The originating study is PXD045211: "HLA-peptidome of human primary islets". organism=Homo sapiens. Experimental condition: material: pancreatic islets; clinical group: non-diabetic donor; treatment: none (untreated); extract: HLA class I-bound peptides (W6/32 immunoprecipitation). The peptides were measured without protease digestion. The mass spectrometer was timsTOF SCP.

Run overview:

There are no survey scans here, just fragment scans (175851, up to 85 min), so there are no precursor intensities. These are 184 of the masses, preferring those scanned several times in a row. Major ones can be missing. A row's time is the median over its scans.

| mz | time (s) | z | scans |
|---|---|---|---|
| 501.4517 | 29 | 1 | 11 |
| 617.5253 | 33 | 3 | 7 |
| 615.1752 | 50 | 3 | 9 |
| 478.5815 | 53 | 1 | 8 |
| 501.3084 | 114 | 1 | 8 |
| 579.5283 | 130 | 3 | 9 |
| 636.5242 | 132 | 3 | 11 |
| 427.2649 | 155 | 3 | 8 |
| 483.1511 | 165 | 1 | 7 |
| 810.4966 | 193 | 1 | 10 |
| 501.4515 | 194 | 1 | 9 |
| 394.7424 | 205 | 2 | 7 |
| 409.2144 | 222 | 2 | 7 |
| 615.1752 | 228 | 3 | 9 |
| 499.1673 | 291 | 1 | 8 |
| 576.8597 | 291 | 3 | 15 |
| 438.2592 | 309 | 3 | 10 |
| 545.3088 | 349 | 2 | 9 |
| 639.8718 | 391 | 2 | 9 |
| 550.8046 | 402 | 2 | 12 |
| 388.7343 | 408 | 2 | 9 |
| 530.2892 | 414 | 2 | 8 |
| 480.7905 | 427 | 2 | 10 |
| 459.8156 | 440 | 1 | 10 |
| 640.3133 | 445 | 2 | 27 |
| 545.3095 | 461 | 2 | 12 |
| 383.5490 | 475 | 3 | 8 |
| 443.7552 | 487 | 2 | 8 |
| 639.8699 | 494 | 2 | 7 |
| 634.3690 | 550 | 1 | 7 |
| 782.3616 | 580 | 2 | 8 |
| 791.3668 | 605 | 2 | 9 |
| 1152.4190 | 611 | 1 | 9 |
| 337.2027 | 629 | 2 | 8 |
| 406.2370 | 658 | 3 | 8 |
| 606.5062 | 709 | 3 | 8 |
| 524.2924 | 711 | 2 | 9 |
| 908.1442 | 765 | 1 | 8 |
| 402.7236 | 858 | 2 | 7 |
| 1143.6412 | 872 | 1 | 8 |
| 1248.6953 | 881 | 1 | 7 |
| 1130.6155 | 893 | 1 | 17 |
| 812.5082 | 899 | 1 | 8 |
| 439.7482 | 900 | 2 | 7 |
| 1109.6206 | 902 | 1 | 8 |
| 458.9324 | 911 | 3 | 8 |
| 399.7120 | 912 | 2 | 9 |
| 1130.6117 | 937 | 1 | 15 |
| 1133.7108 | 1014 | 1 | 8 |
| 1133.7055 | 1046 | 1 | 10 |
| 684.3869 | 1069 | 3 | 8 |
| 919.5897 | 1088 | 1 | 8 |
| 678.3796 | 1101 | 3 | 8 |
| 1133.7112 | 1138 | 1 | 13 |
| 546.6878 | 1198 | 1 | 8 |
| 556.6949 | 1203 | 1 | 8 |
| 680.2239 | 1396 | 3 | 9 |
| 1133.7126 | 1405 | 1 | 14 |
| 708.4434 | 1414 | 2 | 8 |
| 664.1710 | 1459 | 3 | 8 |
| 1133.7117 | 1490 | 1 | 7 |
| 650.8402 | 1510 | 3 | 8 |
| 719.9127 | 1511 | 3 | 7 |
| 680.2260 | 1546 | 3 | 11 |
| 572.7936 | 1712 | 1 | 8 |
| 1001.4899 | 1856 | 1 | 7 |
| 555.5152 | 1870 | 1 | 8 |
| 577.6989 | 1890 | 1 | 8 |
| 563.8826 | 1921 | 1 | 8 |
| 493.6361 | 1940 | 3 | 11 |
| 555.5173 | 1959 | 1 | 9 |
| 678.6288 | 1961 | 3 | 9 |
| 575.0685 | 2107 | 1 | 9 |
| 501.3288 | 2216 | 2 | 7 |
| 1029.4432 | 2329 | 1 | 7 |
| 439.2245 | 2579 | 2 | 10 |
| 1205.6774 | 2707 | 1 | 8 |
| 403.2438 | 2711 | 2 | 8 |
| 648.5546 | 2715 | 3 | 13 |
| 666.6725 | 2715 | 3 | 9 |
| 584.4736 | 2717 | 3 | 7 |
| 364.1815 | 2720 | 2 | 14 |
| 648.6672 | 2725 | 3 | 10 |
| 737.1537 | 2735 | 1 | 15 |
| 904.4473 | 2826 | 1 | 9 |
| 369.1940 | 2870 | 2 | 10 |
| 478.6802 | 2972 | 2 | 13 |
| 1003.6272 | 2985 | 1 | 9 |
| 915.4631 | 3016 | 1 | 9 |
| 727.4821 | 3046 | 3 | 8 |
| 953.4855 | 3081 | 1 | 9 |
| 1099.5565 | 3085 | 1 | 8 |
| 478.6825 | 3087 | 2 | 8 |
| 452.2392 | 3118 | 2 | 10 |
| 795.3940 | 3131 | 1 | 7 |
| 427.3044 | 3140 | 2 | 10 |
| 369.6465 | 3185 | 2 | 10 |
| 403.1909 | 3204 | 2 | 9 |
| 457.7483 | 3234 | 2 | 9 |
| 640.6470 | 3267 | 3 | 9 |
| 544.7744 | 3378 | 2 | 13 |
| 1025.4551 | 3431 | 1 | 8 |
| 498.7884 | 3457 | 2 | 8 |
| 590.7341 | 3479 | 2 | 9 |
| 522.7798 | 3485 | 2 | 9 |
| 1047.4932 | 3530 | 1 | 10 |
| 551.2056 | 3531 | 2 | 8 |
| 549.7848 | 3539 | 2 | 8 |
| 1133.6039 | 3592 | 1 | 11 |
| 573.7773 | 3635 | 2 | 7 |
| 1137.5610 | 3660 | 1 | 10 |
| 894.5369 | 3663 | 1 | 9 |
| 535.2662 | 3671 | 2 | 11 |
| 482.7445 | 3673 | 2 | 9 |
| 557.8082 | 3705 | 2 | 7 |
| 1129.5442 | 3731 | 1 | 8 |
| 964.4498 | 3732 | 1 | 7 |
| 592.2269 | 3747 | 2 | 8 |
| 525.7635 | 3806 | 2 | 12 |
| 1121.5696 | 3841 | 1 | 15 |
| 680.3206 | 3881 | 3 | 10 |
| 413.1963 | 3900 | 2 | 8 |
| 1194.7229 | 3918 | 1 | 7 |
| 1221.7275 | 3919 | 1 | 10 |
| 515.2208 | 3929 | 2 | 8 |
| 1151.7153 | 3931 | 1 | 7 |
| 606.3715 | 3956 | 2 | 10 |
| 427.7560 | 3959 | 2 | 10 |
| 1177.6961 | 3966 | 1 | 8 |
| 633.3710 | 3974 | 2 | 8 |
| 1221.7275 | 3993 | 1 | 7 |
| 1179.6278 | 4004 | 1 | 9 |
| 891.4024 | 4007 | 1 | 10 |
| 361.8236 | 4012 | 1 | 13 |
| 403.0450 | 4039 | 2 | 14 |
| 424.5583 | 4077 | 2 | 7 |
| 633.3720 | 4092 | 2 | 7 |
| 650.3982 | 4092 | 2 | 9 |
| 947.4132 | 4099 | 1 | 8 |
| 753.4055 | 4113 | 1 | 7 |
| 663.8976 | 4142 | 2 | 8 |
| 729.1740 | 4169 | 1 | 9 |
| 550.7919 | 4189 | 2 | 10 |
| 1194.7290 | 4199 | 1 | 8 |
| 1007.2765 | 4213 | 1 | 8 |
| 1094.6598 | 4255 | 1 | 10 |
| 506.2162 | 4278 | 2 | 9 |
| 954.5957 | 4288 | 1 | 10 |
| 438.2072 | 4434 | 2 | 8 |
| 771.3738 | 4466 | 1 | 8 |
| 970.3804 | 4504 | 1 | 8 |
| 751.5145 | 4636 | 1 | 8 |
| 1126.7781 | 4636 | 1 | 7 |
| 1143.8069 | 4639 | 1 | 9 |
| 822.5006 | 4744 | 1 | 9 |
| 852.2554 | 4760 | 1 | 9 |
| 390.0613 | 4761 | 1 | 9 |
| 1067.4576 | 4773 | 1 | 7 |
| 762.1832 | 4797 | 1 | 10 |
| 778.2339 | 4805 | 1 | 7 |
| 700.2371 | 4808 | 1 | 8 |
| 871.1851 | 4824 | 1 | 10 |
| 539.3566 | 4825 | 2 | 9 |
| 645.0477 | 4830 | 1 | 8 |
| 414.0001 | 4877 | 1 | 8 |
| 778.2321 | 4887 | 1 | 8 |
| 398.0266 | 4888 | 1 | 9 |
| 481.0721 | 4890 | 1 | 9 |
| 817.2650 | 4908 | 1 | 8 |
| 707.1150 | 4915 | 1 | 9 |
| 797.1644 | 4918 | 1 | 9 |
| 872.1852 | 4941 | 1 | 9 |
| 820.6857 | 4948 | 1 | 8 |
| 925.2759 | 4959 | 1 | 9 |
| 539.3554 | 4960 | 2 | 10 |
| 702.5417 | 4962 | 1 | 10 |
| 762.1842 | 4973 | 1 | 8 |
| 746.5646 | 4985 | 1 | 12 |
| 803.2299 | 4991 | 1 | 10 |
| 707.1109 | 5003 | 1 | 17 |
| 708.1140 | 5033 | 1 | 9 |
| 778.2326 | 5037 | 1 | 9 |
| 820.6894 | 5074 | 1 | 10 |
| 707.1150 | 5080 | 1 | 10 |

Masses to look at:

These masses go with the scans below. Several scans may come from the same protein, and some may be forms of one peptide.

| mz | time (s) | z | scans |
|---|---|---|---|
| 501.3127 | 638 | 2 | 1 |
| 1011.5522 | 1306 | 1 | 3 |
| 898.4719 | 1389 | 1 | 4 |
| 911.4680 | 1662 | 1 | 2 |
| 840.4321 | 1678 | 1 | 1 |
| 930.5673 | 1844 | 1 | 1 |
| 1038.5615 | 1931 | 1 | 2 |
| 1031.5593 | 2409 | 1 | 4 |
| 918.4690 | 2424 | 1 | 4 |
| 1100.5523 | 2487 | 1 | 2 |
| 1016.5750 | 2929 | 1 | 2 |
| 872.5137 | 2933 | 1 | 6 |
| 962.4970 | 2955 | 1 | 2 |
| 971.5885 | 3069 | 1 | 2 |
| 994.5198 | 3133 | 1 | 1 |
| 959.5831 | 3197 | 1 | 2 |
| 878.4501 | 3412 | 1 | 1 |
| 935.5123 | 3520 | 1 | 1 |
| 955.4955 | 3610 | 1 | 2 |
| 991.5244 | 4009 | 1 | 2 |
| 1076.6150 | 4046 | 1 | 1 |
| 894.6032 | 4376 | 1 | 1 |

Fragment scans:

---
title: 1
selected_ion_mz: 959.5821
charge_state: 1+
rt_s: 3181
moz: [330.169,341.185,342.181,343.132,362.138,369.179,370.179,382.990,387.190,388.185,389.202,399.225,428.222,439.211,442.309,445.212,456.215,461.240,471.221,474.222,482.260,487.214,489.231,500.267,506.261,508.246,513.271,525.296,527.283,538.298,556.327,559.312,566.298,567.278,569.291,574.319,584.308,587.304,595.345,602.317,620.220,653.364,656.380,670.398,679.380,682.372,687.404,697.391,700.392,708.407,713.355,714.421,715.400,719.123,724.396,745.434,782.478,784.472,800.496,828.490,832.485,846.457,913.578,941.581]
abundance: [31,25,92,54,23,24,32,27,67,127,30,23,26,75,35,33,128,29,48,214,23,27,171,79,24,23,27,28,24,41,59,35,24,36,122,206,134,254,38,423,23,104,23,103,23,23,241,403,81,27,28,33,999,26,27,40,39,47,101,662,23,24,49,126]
Peak identities: 388.185 [b4], 489.231 [b5 +T], 602.317 [b6 +L], 715.400 [b7 +L], 828.490 [b8 +L], 370.179 [b4-18], 471.221 [b5-18], 584.308 [b6-18], 697.391 [b7-18], 461.240 [a5], 574.319 [a6], 687.404 [a7], 800.496 [a8], 941.581 [prec-18], 330.169 [int. DTL], 387.190 [int. GDTL]
Proposed peptide: KSGDTLLLL (0.99)
Source protein: Transmembrane protein 43 (TMEM43, Q9BTV4)

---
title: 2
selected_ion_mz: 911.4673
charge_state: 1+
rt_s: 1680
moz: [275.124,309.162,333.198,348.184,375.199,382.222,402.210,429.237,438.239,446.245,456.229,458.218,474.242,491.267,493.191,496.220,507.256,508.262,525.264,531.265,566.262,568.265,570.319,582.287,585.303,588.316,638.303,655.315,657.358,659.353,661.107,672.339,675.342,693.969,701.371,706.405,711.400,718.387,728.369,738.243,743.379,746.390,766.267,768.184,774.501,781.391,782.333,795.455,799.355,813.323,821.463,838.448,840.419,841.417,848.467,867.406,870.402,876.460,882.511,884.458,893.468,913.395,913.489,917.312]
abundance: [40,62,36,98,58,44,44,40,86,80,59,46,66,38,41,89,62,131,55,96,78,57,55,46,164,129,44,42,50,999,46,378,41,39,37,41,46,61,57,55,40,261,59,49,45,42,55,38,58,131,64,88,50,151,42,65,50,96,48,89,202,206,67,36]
Peak identities: 438.239 [y4], 585.303 [y5 +F], 672.339 [y6 +S], 743.379 [y7 +A], 840.419 [y8 +P], 474.242 [b5], 531.265 [b6 +G], 659.353 [b7 +K], 746.390 [b8 +S], 568.265 [y5-17], 655.315 [y6-17], 309.162 [b4-18], 456.229 [b5-18], 728.369 [b8-18], 446.245 [a5], 718.387 [a8], 893.468 [prec-18], 333.198 [int. FGK], 588.316 [int. PASFGK]
Proposed peptide: APASFGKSF (0.99)
Source protein: Multivesicular body subunit 12A (MVB12A, Q96EY5)

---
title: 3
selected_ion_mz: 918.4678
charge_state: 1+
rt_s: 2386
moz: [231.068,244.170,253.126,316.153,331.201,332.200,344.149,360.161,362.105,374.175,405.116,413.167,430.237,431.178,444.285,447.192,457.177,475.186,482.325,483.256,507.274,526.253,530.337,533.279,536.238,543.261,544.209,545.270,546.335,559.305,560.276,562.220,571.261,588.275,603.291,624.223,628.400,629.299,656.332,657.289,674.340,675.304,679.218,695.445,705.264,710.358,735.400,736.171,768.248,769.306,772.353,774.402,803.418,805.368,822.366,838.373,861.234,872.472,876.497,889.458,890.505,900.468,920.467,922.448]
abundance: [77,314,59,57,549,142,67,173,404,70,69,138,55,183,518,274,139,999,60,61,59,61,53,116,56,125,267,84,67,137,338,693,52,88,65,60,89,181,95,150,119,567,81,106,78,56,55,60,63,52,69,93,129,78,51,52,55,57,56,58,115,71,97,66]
Peak identities: 244.170 [y2 +PK], 331.201 [y3 +S], 444.285 [y4 +L], 559.305 [y5 +D], 674.340 [y6 +D], 805.368 [y7 +M], 360.161 [b3 +LMD], 475.186 [b4 +D], 588.275 [b5 +L], 675.304 [b6 +S], 772.353 [b7 +P], 656.332 [y6-18], 457.177 [b4-18], 657.289 [b6-18], 447.192 [a4], 560.276 [a5], 900.468 [prec-18], 316.153 [int. DLS], 344.149 [int. DDL], 362.105 [int. MDD], 431.178 [int. DDLS], 332.200 [y3 isotope]
Proposed peptide: LMDDLSPK (0.99)
Source protein: PABIR family member 2 (PABIR2, Q7Z309)

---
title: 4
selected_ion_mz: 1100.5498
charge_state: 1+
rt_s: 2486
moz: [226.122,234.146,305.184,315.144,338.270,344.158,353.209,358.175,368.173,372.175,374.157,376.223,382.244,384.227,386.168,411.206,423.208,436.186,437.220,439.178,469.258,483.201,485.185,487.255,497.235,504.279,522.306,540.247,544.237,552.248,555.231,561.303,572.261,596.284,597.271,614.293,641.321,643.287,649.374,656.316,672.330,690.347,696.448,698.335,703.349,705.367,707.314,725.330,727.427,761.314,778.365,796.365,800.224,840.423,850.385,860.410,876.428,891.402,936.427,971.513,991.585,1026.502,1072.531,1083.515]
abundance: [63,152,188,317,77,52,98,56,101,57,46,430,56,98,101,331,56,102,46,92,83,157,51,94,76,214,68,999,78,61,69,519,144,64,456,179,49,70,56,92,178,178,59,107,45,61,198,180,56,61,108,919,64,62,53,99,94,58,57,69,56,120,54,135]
Peak identities: 234.146 [y2 +SK], 305.184 [y3 +A], 376.223 [y4 +A], 504.279 [y5 +Q], 561.303 [y6 +G], 690.347 [y7 +E], 876.428 [y8 +W], 411.206 [b3 +(-17.03)-QLW], 540.247 [b4 +E], 597.271 [b5 +G], 725.330 [b6 +Q], 796.365 [b7 +A], 487.255 [y5-17], 672.330 [y7-18], 707.314 [b6-18], 850.385 [b8-17], 936.427 [b9-18], 1083.515 [prec-17], 358.175 [int. QAAS], 386.168 [int. EGQA]
Proposed peptide: (-17.03)-QLWEGQAASK (0.99)
Source protein: Nesprin-1 (SYNE1, Q8NF91)

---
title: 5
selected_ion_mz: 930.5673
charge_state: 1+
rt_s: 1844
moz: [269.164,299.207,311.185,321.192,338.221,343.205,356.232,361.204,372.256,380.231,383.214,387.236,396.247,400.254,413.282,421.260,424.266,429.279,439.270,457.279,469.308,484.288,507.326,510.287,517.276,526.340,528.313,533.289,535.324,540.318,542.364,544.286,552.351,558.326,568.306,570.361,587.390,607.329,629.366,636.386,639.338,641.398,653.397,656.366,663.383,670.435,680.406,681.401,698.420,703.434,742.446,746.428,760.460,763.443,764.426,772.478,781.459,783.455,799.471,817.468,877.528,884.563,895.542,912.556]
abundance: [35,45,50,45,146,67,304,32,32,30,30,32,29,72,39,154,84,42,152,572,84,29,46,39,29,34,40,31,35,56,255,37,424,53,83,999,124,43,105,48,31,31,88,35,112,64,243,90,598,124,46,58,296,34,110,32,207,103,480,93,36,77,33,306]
Peak identities: 361.204 [y3 +QTI], 703.434 [y6 +KTL], 760.460 [y7 +G], 356.232 [b4], 457.279 [b5 +T], 570.361 [b6 +L], 698.420 [b7 +Q], 799.471 [b8 +T], 742.446 [y7-18], 338.221 [b4-18], 439.270 [b5-18], 552.351 [b6-18], 680.406 [b7-18], 681.401 [b7-17], 781.459 [b8-18], 429.279 [a5], 542.364 [a6], 670.435 [a7], 912.556 [prec-18], 299.207 [int. LGK], 400.254 [int. LGKT]
Proposed peptide: GLGKTLQTI (0.50) or GLGKTIQTI (0.50)
Source protein: SWI/SNF-related matrix-associated actin-dependent regulator of chromatin subfamily A member 4 (SMARCA4, P51532) (or a close relative)

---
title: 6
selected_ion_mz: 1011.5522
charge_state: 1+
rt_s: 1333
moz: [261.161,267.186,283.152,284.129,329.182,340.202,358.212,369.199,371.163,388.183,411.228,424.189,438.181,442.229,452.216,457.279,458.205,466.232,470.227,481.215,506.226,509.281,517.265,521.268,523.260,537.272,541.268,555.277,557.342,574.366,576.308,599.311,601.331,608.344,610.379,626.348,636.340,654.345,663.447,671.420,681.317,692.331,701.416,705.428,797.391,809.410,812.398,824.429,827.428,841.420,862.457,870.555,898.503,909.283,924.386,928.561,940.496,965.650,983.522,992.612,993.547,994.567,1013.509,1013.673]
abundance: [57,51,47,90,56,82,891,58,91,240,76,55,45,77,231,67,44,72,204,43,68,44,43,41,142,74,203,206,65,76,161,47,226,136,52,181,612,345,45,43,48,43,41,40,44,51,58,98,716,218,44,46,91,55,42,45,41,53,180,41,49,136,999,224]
Peak identities: 261.161 [y2 +NK], 358.212 [y3 +P], 457.279 [y4 +V], 601.331 [y6 +GS], 827.428 [y8 +PE], 411.228 [b4], 555.277 [b6 +GS], 654.345 [b7 +V], 340.202 [y3-18], 809.410 [y8-18], 537.272 [b6-18], 636.340 [b7-18], 626.348 [a7], 993.547 [prec-18], 284.129 [int. PEG], 371.163 [int. PEGS], 470.227 [int. PEGSV]
Proposed peptide: LAPEGSVPNK (0.99)
Source protein: Ras GTPase-activating protein-binding protein 2 (G3BP2, Q9UN86)

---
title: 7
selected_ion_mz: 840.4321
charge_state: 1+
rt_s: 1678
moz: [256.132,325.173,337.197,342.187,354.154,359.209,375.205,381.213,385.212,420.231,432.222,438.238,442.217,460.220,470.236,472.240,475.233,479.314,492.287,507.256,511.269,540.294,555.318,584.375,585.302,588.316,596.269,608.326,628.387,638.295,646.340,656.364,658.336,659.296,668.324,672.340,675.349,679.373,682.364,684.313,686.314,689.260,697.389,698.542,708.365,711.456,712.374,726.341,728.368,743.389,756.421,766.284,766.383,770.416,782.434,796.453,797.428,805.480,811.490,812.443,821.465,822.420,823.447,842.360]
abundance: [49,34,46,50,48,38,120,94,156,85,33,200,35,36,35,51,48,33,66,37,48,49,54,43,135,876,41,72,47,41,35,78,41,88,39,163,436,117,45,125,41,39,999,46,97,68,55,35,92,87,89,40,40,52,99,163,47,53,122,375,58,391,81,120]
Against scan 2, the neutral mass is about 71.04 Da lighter. Shared peaks include that scan's y4, y5, y6 and y7. Shifted by that mass: that scan's b6 to 460.220 (b5 here), b7 to 588.316 (b6 here), b8 to 675.349 (b7 here).
Peak identities: 381.213 [y3 +KSF], 438.238 [y4 +G], 585.302 [y5 +F], 672.340 [y6 +S], 743.389 [y7 +A], 256.132 [b3 +PAS], 460.220 [b5 +FG], 588.316 [b6 +K], 675.349 [b7 +S], 420.231 [y4-18], 726.341 [y7-17], 442.217 [b5-18], 658.336 [b7-17], 432.222 [a5], 822.420 [prec-18]
Proposed peptide: PASFGKSF (0.99)
Source protein: Multivesicular body subunit 12A (MVB12A, Q96EY5)

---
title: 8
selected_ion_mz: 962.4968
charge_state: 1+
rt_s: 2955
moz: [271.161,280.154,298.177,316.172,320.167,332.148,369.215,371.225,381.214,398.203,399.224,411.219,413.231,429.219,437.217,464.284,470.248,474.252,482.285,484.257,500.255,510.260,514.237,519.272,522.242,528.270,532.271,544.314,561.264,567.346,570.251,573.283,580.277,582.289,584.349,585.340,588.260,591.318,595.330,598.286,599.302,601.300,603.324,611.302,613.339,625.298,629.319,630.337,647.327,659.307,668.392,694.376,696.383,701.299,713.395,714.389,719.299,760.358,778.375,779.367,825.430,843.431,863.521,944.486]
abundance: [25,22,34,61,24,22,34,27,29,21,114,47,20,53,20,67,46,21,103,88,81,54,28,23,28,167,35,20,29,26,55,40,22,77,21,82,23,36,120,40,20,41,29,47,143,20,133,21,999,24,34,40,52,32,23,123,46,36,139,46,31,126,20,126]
Peak identities: 647.327 [y6], 778.375 [y7 +M], 316.172 [b3 +ALM], 500.255 [b5 +PS], 613.339 [b6 +L], 714.389 [b7 +T], 843.431 [b8 +E], 332.148 [y3-18], 532.271 [y5-18], 629.319 [y6-18], 760.358 [y7-18], 595.330 [b6-18], 696.383 [b7-18], 825.430 [b8-18], 585.340 [a6], 944.486 [prec-18], 298.177 [int. PSL], 399.224 [int. PSLT], 429.219 [int. LMPS], 528.270 [int. PSLTE], 779.367 [y7 isotope]
Proposed peptide: ALMPSLTET (0.99)
Source protein: Amyloid-beta precursor protein (APP, P05067)

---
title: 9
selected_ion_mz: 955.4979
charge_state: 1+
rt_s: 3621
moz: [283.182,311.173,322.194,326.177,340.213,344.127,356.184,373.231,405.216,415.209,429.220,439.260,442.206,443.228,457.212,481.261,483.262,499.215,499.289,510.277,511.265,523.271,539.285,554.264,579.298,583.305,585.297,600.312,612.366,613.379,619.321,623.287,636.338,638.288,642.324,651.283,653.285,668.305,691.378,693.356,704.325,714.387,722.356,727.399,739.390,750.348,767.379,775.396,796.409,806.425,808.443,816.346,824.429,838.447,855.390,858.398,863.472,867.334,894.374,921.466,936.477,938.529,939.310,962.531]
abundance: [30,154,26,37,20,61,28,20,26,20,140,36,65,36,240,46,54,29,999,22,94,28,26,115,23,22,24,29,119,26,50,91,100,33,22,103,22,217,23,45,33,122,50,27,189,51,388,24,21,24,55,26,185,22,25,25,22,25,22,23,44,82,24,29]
Peak identities: 499.289 [y5], 612.366 [y6 +L], 727.399 [y7 +D], 344.127 [b3 +MPD], 457.212 [b4 +L], 554.264 [b5 +P], 668.305 [b6 +N], 767.379 [b7 +V], 651.283 [b6-17], 750.348 [b7-17], 429.220 [a4], 739.390 [a7], 311.173 [int. PNV], 326.177 [int. PDL], 636.338 [int. PDLPNV], 613.379 [y6 isotope]
Proposed peptide: MPDLPNVGL (0.99)
Source protein: Elongator complex protein 3 (ELP3, Q9H9T3)

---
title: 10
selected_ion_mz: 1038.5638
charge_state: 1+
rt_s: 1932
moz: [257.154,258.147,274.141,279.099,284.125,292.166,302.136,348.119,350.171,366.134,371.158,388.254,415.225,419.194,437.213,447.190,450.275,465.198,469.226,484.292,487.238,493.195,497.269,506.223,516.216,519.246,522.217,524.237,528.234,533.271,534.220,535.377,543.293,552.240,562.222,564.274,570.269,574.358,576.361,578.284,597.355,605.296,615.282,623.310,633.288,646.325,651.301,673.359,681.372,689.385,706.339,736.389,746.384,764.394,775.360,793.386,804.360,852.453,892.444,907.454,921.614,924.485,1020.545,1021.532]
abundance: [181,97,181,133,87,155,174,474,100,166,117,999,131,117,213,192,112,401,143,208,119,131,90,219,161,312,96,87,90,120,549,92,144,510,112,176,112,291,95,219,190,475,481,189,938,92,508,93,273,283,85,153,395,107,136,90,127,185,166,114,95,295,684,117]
Peak identities: 388.254 [y3 +LQK], 574.358 [y5 +SV], 689.385 [y6 +D], 852.453 [y7 +Y], 350.171 [b3 +SVY], 465.198 [b4 +D], 552.240 [b5 +S], 651.301 [b6 +V], 764.394 [b7 +L], 892.444 [b8 +Q], 447.190 [b4-18], 534.220 [b5-18], 633.288 [b6-18], 746.384 [b7-18], 524.237 [a5], 623.310 [a6], 736.389 [a7], 1020.545 [prec-18], 1021.532 [prec-17], 279.099 [int. YD], 284.125 [int. DSV-18], 302.136 [int. DSV], 348.119 [int. YDS-18], 366.134 [int. YDS], 415.225 [int. DSVL]
Proposed peptide: SVYDSVLQK (0.99)
Source protein: Nesprin-1 (SYNE1, Q8NF91)

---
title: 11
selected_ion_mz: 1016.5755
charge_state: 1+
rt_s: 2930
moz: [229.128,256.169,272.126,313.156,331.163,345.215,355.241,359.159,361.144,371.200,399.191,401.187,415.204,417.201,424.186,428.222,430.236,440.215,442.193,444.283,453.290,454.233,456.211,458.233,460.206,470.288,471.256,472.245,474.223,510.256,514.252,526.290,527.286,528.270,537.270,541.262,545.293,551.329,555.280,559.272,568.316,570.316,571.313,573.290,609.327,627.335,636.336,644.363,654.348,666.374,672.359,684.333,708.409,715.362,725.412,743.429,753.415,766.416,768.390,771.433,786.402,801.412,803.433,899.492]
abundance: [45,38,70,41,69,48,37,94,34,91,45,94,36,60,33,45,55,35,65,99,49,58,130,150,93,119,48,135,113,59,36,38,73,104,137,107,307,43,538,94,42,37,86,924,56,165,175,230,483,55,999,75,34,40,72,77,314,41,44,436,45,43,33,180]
Peak identities: 345.215 [y3 +VQV], 444.283 [y4 +V], 417.201 [b4], 474.223 [b5 +G], 573.290 [b6 +V], 672.359 [b7 +V], 771.433 [b8 +V], 899.492 [b9 +Q], 456.211 [b5-18], 555.280 [b6-18], 654.348 [b7-18], 753.415 [b8-18], 545.293 [a6], 644.363 [a7], 743.429 [a8], 256.169 [int. GVV], 272.126 [int. DGV], 355.241 [int. GVVV], 359.159 [int. SDGV], 371.200 [int. DGVV]
Proposed peptide: TLSDGVVVQV (0.99)
Source protein: Ras GTPase-activating protein-binding protein 2 (G3BP2, Q9UN86)

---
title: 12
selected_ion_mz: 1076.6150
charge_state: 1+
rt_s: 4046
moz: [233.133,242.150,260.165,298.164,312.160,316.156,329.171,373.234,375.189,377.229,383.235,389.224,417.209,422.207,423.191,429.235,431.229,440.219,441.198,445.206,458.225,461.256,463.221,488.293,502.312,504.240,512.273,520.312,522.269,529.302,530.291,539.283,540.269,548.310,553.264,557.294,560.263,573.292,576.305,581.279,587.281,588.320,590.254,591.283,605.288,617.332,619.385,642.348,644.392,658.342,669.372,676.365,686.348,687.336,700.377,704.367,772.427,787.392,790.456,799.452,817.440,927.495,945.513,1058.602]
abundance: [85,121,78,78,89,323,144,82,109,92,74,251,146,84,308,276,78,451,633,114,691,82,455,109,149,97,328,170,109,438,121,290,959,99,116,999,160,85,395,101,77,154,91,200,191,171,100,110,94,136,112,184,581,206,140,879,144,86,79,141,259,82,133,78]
Peak identities: 260.165 [y2 +QL], 373.234 [y3 +I], 520.312 [y4 +F], 619.385 [y5 +V], 242.150 [b2 +QL], 329.171 [b3 +S], 458.225 [b4 +E], 557.294 [b5 +V], 704.367 [b6 +F], 817.440 [b7 +I], 945.513 [b8 +Q], 440.219 [b4-18], 441.198 [b4-17], 539.283 [b5-18], 540.269 [b5-17], 686.348 [b6-18], 687.336 [b6-17], 799.452 [b7-18], 927.495 [b8-18], 529.302 [a5], 676.365 [a6], 1058.602 [prec-18], 316.156 [int. SEV], 389.224 [int. FIQ], 429.235 [int. LSEV], 463.221 [int. SEVF], 488.293 [int. VFIQ]
Proposed peptide: QLSEVFIQL (0.99)
Source protein: SWI/SNF-related matrix-associated actin-dependent regulator of chromatin subfamily A member 4 (SMARCA4, P51532) (or a close relative)

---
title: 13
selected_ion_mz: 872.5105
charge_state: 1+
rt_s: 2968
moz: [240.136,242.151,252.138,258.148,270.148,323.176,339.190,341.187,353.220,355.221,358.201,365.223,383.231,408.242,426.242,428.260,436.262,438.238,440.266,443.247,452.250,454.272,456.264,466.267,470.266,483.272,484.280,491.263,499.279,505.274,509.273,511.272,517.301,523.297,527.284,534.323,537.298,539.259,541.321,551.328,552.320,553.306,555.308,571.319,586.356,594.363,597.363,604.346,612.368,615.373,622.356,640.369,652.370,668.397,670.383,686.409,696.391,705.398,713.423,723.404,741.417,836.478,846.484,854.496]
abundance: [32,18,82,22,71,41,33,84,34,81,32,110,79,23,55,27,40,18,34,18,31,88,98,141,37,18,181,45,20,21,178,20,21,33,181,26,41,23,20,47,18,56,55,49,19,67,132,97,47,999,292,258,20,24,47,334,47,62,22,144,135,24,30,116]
Peak identities: 615.373 [y6], 686.409 [y7 +A], 258.148 [b3 +SVA], 527.284 [b6 +PAT], 640.369 [b7 +L], 741.417 [b8 +T], 597.363 [y6-18], 668.397 [y7-18], 509.273 [b6-18], 622.356 [b7-18], 723.404 [b8-18], 612.368 [a7], 713.423 [a8], 854.496 [prec-18], 240.136 [int. APA], 252.138 [int. PAT-18], 270.148 [int. PAT], 341.187 [int. APAT], 383.231 [int. PATL], 484.280 [int. PATLT]
Proposed peptide: SVAPATLTI (0.95)
Source protein: Amyloid beta precursor protein binding family B member 1 (APBB1, O00213)

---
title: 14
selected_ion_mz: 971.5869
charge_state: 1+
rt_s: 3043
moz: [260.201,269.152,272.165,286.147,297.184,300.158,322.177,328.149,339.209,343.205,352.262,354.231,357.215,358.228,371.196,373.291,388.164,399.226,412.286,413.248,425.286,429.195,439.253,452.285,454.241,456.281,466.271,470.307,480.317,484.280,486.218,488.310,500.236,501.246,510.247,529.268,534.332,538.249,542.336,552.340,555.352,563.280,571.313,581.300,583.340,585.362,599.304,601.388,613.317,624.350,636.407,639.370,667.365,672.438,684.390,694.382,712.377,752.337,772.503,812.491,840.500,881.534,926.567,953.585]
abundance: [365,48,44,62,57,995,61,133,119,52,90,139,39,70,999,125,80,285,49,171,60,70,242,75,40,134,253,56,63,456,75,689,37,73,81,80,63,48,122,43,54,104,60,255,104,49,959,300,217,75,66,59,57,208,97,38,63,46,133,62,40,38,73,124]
Peak identities: 260.201 [y2 +KI], 373.291 [y3 +L], 488.310 [y4 +D], 601.388 [y5 +L], 672.438 [y6 +A], 300.158 [b3 +AEV], 371.196 [b4 +A], 484.280 [b5 +L], 599.304 [b6 +D], 712.377 [b7 +L], 840.500 [b8 +K], 470.307 [y4-18], 466.271 [b5-18], 581.300 [b6-18], 694.382 [b7-18], 272.165 [a3], 343.205 [a4], 456.281 [a5], 571.313 [a6], 684.390 [a7], 812.491 [a8], 953.585 [prec-18], 357.215 [int. DLK], 399.226 [int. VALD], 413.248 [int. EVAL]
Proposed peptide: AEVALDLKI (0.99)
Source protein: Nesprin-1 (SYNE1, Q8NF91)

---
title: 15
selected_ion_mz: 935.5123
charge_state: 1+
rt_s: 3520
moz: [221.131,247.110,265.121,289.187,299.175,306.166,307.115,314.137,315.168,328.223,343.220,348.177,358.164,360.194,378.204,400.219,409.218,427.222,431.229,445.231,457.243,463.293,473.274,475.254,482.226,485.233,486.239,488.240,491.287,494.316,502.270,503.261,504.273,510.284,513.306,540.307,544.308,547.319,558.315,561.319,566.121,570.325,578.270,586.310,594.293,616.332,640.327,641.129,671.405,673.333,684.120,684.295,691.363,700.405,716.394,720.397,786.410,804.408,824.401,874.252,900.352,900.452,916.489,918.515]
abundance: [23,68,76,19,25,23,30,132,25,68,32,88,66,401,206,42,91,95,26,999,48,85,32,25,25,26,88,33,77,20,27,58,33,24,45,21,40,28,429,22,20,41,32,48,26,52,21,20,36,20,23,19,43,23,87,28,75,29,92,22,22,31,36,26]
Peak identities: 348.177 [y3 +SEL], 445.231 [y4 +P], 558.315 [y5 +L], 671.405 [y6 +I], 265.121 [b2 +YT], 378.204 [b3 +I], 491.287 [b4 +L], 804.408 [b7 +PSE], 427.222 [y4-18], 540.307 [y5-18], 473.274 [b4-18], 570.325 [b5-18], 786.410 [b7-18], 463.293 [a4], 314.137 [int. PSE], 328.223 [int. TIL]
Proposed peptide: YTILPSEL (0.99)
Source protein: Nesprin-1 (SYNE1, Q8NF91)

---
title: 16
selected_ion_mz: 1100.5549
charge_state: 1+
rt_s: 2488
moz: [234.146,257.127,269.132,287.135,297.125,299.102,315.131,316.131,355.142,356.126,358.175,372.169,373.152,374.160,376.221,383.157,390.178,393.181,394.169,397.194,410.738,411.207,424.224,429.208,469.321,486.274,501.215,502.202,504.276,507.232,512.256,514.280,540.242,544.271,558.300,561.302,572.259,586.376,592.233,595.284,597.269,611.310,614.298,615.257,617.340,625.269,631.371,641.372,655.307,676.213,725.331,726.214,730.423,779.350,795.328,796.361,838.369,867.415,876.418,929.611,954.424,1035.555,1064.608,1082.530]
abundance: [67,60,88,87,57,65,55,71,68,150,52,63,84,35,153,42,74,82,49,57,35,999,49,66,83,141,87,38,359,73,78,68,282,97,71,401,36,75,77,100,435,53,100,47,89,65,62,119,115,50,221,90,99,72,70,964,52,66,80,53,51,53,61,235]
The same precursor as scan 4 and at about the same time. Shared peaks include scan 4's b5, b6, b7, y2, y4, y5, y6 and y8.
Peak identities: 234.146 [y2 +SK], 376.221 [y4 +AA], 504.276 [y5 +Q], 561.302 [y6 +G], 876.418 [y8 +WE], 411.207 [b3 +(-17.03)-QLW], 540.242 [b4 +E], 597.269 [b5 +G], 725.331 [b6 +Q], 796.361 [b7 +A], 867.415 [b8 +A], 954.424 [b9 +S], 486.274 [y5-18], 544.271 [y6-17], 779.350 [b7-17], 512.256 [a4], 1082.530 [prec-18], 257.127 [int. GQA], 297.125 [int. EGQ-18], 315.131 [int. EGQ], 316.131 [int. WE], 355.142 [int. WEG-18], 358.175 [int. QAAS], 373.152 [int. WEG], 429.208 [int. LWE], 501.215 [int. WEGQ], 374.160 [int. WEG isotope]
Proposed peptide: (-17.03)-QLWEGQAASK (0.99)
Source protein: Nesprin-1 (SYNE1, Q8NF91)

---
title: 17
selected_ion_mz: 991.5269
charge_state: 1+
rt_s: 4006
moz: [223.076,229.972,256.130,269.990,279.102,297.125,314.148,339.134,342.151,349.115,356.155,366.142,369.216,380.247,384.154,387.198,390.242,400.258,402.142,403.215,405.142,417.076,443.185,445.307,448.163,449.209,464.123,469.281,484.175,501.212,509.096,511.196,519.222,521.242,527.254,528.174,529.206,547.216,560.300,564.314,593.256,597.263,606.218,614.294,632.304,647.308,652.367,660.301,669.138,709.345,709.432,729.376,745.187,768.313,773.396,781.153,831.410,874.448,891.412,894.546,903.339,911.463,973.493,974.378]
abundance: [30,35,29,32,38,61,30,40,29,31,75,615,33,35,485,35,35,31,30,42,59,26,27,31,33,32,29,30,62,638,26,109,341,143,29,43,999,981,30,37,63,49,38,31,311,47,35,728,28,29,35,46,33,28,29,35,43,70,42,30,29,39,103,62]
Peak identities: 445.307 [y4], 297.125 [b3 +(-17.03)-QQG], 384.154 [b4 +S], 547.216 [b5 +Y], 660.301 [b6 +I], 773.396 [b7 +L], 874.448 [b8 +T], 366.142 [b4-18], 529.206 [b5-18], 356.155 [a4], 519.222 [a5], 632.304 [a6], 973.493 [prec-18], 390.242 [int. YIL]
Proposed peptide: (-17.03)-QQGSYILTV (0.99)
Source protein: Nesprin-1 (SYNE1, Q8NF91)

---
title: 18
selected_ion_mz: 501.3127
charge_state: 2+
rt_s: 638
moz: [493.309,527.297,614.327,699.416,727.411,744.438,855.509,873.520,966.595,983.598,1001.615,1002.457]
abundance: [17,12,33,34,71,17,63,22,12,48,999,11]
Peak identities: 527.297 [b4], 614.327 [b5 +S], 727.411 [b6 +L], 855.509 [b7 +K], 699.416 [a6], 1001.615 [prec]
Proposed peptide: RLQESLKK (0.90)
Source protein: Pyridoxal-dependent decarboxylase domain-containing protein 1 (PDXDC1, Q6P996)

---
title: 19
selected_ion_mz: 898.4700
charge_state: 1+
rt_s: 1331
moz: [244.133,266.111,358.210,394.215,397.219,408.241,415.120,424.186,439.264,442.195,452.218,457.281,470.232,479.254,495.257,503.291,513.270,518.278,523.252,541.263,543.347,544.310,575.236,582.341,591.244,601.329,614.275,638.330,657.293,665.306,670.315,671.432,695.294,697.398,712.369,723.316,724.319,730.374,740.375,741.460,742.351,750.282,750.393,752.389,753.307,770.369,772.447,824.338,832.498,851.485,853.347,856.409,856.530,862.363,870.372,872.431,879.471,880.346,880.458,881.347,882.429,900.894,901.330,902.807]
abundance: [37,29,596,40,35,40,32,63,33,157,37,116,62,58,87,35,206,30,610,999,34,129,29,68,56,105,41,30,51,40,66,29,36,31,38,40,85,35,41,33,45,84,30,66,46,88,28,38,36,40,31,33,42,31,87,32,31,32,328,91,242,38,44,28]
Compared with scan 6, this peptide measures about 113.08 Da lighter. Recurring here: that scan's y3, y4 and y6. Moved by the same mass: that scan's b6 to 442.195 (b5 here), b7 to 541.263 (b6 here).
Peak identities: 358.210 [y3 +PNK], 457.281 [y4 +V], 544.310 [y5 +S], 601.329 [y6 +G], 730.374 [y7 +E], 442.195 [b5], 541.263 [b6 +V], 439.264 [y4-18], 712.369 [y7-18], 424.186 [b5-18], 523.252 [b6-18], 513.270 [a6], 880.458 [prec-18], 244.133 [int. GSV], 470.232 [int. PEGSV]
Proposed peptide: APEGSVPNK (0.99)
Source protein: Ras GTPase-activating protein-binding protein 2 (G3BP2, Q9UN86)

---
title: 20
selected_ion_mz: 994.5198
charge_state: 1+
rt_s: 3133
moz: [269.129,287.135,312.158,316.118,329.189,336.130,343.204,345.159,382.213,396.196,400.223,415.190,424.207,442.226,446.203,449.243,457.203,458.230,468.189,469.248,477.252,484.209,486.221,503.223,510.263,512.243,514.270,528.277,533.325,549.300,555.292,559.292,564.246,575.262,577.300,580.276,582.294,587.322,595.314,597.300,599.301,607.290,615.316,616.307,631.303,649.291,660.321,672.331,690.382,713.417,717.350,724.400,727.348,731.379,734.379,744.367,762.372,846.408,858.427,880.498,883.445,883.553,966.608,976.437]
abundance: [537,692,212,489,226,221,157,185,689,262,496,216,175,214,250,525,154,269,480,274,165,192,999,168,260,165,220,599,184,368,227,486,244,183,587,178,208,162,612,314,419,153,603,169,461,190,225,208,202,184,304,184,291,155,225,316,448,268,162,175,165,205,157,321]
Peak identities: 595.314 [y5], 287.135 [b3 +GQT], 400.223 [b4 +I], 528.277 [b5 +Q], 615.316 [b6 +S], 762.372 [b7 +F], 449.243 [y4-18], 577.300 [y5-18], 690.382 [y6-18], 382.213 [b4-18], 510.263 [b5-18], 597.300 [b6-18], 744.367 [b7-18], 846.408 [b8-17], 587.322 [a6], 734.379 [a7], 329.189 [int. IQS], 343.204 [int. QTI]
Proposed peptide: GQTIQSFTL (0.95)
Source protein: Neuroepithelial cell-transforming gene 1 protein (NET1, Q7Z628)

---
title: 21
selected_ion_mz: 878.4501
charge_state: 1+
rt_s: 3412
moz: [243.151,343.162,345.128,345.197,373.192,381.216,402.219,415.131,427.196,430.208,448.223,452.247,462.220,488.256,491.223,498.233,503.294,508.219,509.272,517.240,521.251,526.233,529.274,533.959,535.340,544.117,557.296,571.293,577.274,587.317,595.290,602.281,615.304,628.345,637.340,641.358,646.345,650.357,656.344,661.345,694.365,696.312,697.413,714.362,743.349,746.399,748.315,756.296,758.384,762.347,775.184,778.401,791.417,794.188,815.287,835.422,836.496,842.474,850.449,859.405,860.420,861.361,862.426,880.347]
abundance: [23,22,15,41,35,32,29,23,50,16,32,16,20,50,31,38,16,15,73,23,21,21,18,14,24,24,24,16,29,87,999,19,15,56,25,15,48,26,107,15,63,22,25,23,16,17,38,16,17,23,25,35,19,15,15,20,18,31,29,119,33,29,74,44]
Peak identities: 427.196 [y4], 498.233 [y5 +A], 595.290 [y6 +P], 694.365 [y7 +V], 791.417 [y8 +P], 381.216 [b4], 452.247 [b5 +A], 509.272 [b6 +G], 656.344 [b7 +F], 628.345 [a7], 860.420 [prec-18], 373.192 [int. PAGF], 430.208 [int. PAGFG]
Proposed peptide: SPVPAGFGF (0.99)
Source protein: BRCA1-associated protein (BRAP, Q7Z569)

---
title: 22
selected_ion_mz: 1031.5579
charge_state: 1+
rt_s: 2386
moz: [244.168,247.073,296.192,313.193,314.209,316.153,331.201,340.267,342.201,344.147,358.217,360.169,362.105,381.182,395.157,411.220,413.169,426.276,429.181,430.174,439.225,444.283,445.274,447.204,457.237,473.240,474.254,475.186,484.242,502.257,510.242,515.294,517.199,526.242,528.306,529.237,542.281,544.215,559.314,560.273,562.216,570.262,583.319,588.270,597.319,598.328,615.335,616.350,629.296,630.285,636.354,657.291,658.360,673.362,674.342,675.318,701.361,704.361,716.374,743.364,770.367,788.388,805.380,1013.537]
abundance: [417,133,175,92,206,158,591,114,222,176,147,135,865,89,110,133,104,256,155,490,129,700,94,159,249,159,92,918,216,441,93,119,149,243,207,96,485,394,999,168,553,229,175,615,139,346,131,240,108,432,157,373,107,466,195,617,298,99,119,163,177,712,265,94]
Against scan 3, the neutral mass is about 113.09 Da heavier. Shared peaks include that scan's y2, y3, y4, y5, y6 and y7. Moved by the same mass: scan 3's b3 to 473.240 (b4 here), b4 to 588.270 (b5 here), b5 to 701.361 (b6 here), b6 to 788.388 (b7 here).
Peak identities: 244.168 [y2 +PK], 331.201 [y3 +S], 444.283 [y4 +L], 559.314 [y5 +D], 674.342 [y6 +D], 805.380 [y7 +M], 358.217 [b3 +ILM], 473.240 [b4 +D], 588.270 [b5 +D], 701.361 [b6 +L], 788.388 [b7 +S], 313.193 [y3-18], 426.276 [y4-18], 542.281 [y5-17], 570.262 [b5-18], 770.367 [b7-18], 560.273 [a5], 673.362 [a6], 1013.537 [prec-18], 316.153 [int. DLS], 344.147 [int. DDL], 362.105 [int. MDD], 475.186 [int. LMDD]
Proposed peptide: ILMDDLSPK (0.99)
Source protein: PABIR family member 2 (PABIR2, Q7Z309)

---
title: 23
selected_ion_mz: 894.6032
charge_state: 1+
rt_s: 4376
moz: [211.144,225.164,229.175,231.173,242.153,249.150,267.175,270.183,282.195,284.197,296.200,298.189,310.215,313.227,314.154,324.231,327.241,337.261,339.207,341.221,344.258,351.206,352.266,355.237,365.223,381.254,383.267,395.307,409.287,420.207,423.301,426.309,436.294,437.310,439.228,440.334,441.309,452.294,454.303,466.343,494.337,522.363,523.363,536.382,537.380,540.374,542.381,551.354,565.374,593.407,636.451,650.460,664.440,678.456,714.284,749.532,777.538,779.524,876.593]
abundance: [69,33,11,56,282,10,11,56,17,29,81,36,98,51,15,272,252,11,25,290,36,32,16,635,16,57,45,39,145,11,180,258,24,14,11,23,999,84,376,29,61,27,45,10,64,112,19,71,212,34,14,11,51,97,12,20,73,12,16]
Peak identities: 231.173 [y2 +LV], 344.258 [y3 +I], 441.309 [y4 +P], 540.374 [y5 +V], 242.153 [b3 +GLA], 355.237 [b4 +L], 454.303 [b5 +V], 551.354 [b6 +P], 664.440 [b7 +I], 777.538 [b8 +L], 423.301 [y4-18], 436.294 [b5-18], 327.241 [a4], 426.309 [a5], 523.363 [a6], 636.451 [a7], 749.532 [a8], 876.593 [prec-18], 211.144 [int. PI], 284.197 [int. ALV], 310.215 [int. LVP], 324.231 [int. PIL], 381.254 [int. ALVP]
Proposed peptide: GLALVPILV (0.99)
Source protein: Transmembrane protein 43 (TMEM43, Q9BTV4)

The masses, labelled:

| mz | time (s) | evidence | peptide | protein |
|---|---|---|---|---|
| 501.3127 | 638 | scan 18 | RLQESLKK | PDXDC1 |
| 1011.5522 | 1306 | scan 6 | LAPEGSVPNK | G3BP2 |
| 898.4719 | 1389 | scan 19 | APEGSVPNK | G3BP2 |
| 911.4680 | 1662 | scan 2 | APASFGKSF | MVB12A |
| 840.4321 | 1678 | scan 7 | PASFGKSF | MVB12A |
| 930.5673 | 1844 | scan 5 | GLGKTLQTI (I or L uncertain) | SMARCA4 (or a close relative) |
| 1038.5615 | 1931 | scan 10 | SVYDSVLQK | SYNE1 |
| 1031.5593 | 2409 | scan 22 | ILMDDLSPK | PABIR2 |
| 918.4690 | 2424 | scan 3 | LMDDLSPK | PABIR2 |
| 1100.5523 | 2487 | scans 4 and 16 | (-17.03)-QLWEGQAASK | SYNE1 |
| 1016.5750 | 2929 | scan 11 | TLSDGVVVQV | G3BP2 |
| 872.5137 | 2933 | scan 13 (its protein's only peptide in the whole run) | SVAPATLTI | APBB1 (rests on one peptide) |
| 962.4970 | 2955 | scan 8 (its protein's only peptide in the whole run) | ALMPSLTET | APP (rests on one peptide) |
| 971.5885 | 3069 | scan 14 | AEVALDLKI | SYNE1 |
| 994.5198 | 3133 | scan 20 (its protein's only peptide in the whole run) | GQTIQSFTL | NET1 (rests on one peptide) |
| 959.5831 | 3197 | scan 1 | KSGDTLLLL | TMEM43 |
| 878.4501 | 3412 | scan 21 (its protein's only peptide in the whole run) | SPVPAGFGF | BRAP (rests on one peptide) |
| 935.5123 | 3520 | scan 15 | YTILPSEL | SYNE1 |
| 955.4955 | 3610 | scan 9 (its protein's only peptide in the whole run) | MPDLPNVGL | ELP3 (rests on one peptide) |
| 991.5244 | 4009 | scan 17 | (-17.03)-QQGSYILTV | SYNE1 |
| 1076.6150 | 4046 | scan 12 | QLSEVFIQL | SMARCA4 (or a close relative) |
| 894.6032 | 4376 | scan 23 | GLALVPILV | TMEM43 |

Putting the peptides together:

- Scans 1 and 23: 2 peptides of Transmembrane protein 43 (TMEM43, Q9BTV4). These scans cover residues 278-286 and 381-389 of its 400 residues.
- Scans 2 and 7: 2 peptides of Multivesicular body subunit 12A (MVB12A, Q96EY5). These scans cover residues 38-46 of its 273 residues.
- Scans 3 and 22: 2 peptides of PABIR family member 2 (PABIR2, Q7Z309). These scans cover residues 239-247 of its 247 residues.
- Scans 4, 10, 14, 15, 16 and 17: 5 peptides of Nesprin-1 (SYNE1, Q8NF91). These scans cover residues 3239-3248, 4541-4549, 5389-5396, 5401-5409 and 7617-7625 of its 8797 residues.
- Scans 5 and 12: 2 peptides of SWI/SNF-related matrix-associated actin-dependent regulator of chromatin subfamily A member 4 (SMARCA4, P51532). These scans cover residues 782-790 and 1480-1488 of its 1647 residues. Each could also come from a close relative.
- Scans 6, 11 and 19: 3 peptides of Ras GTPase-activating protein-binding protein 2 (G3BP2, Q9UN86). These scans cover residues 85-94 and 114-123 of its 482 residues.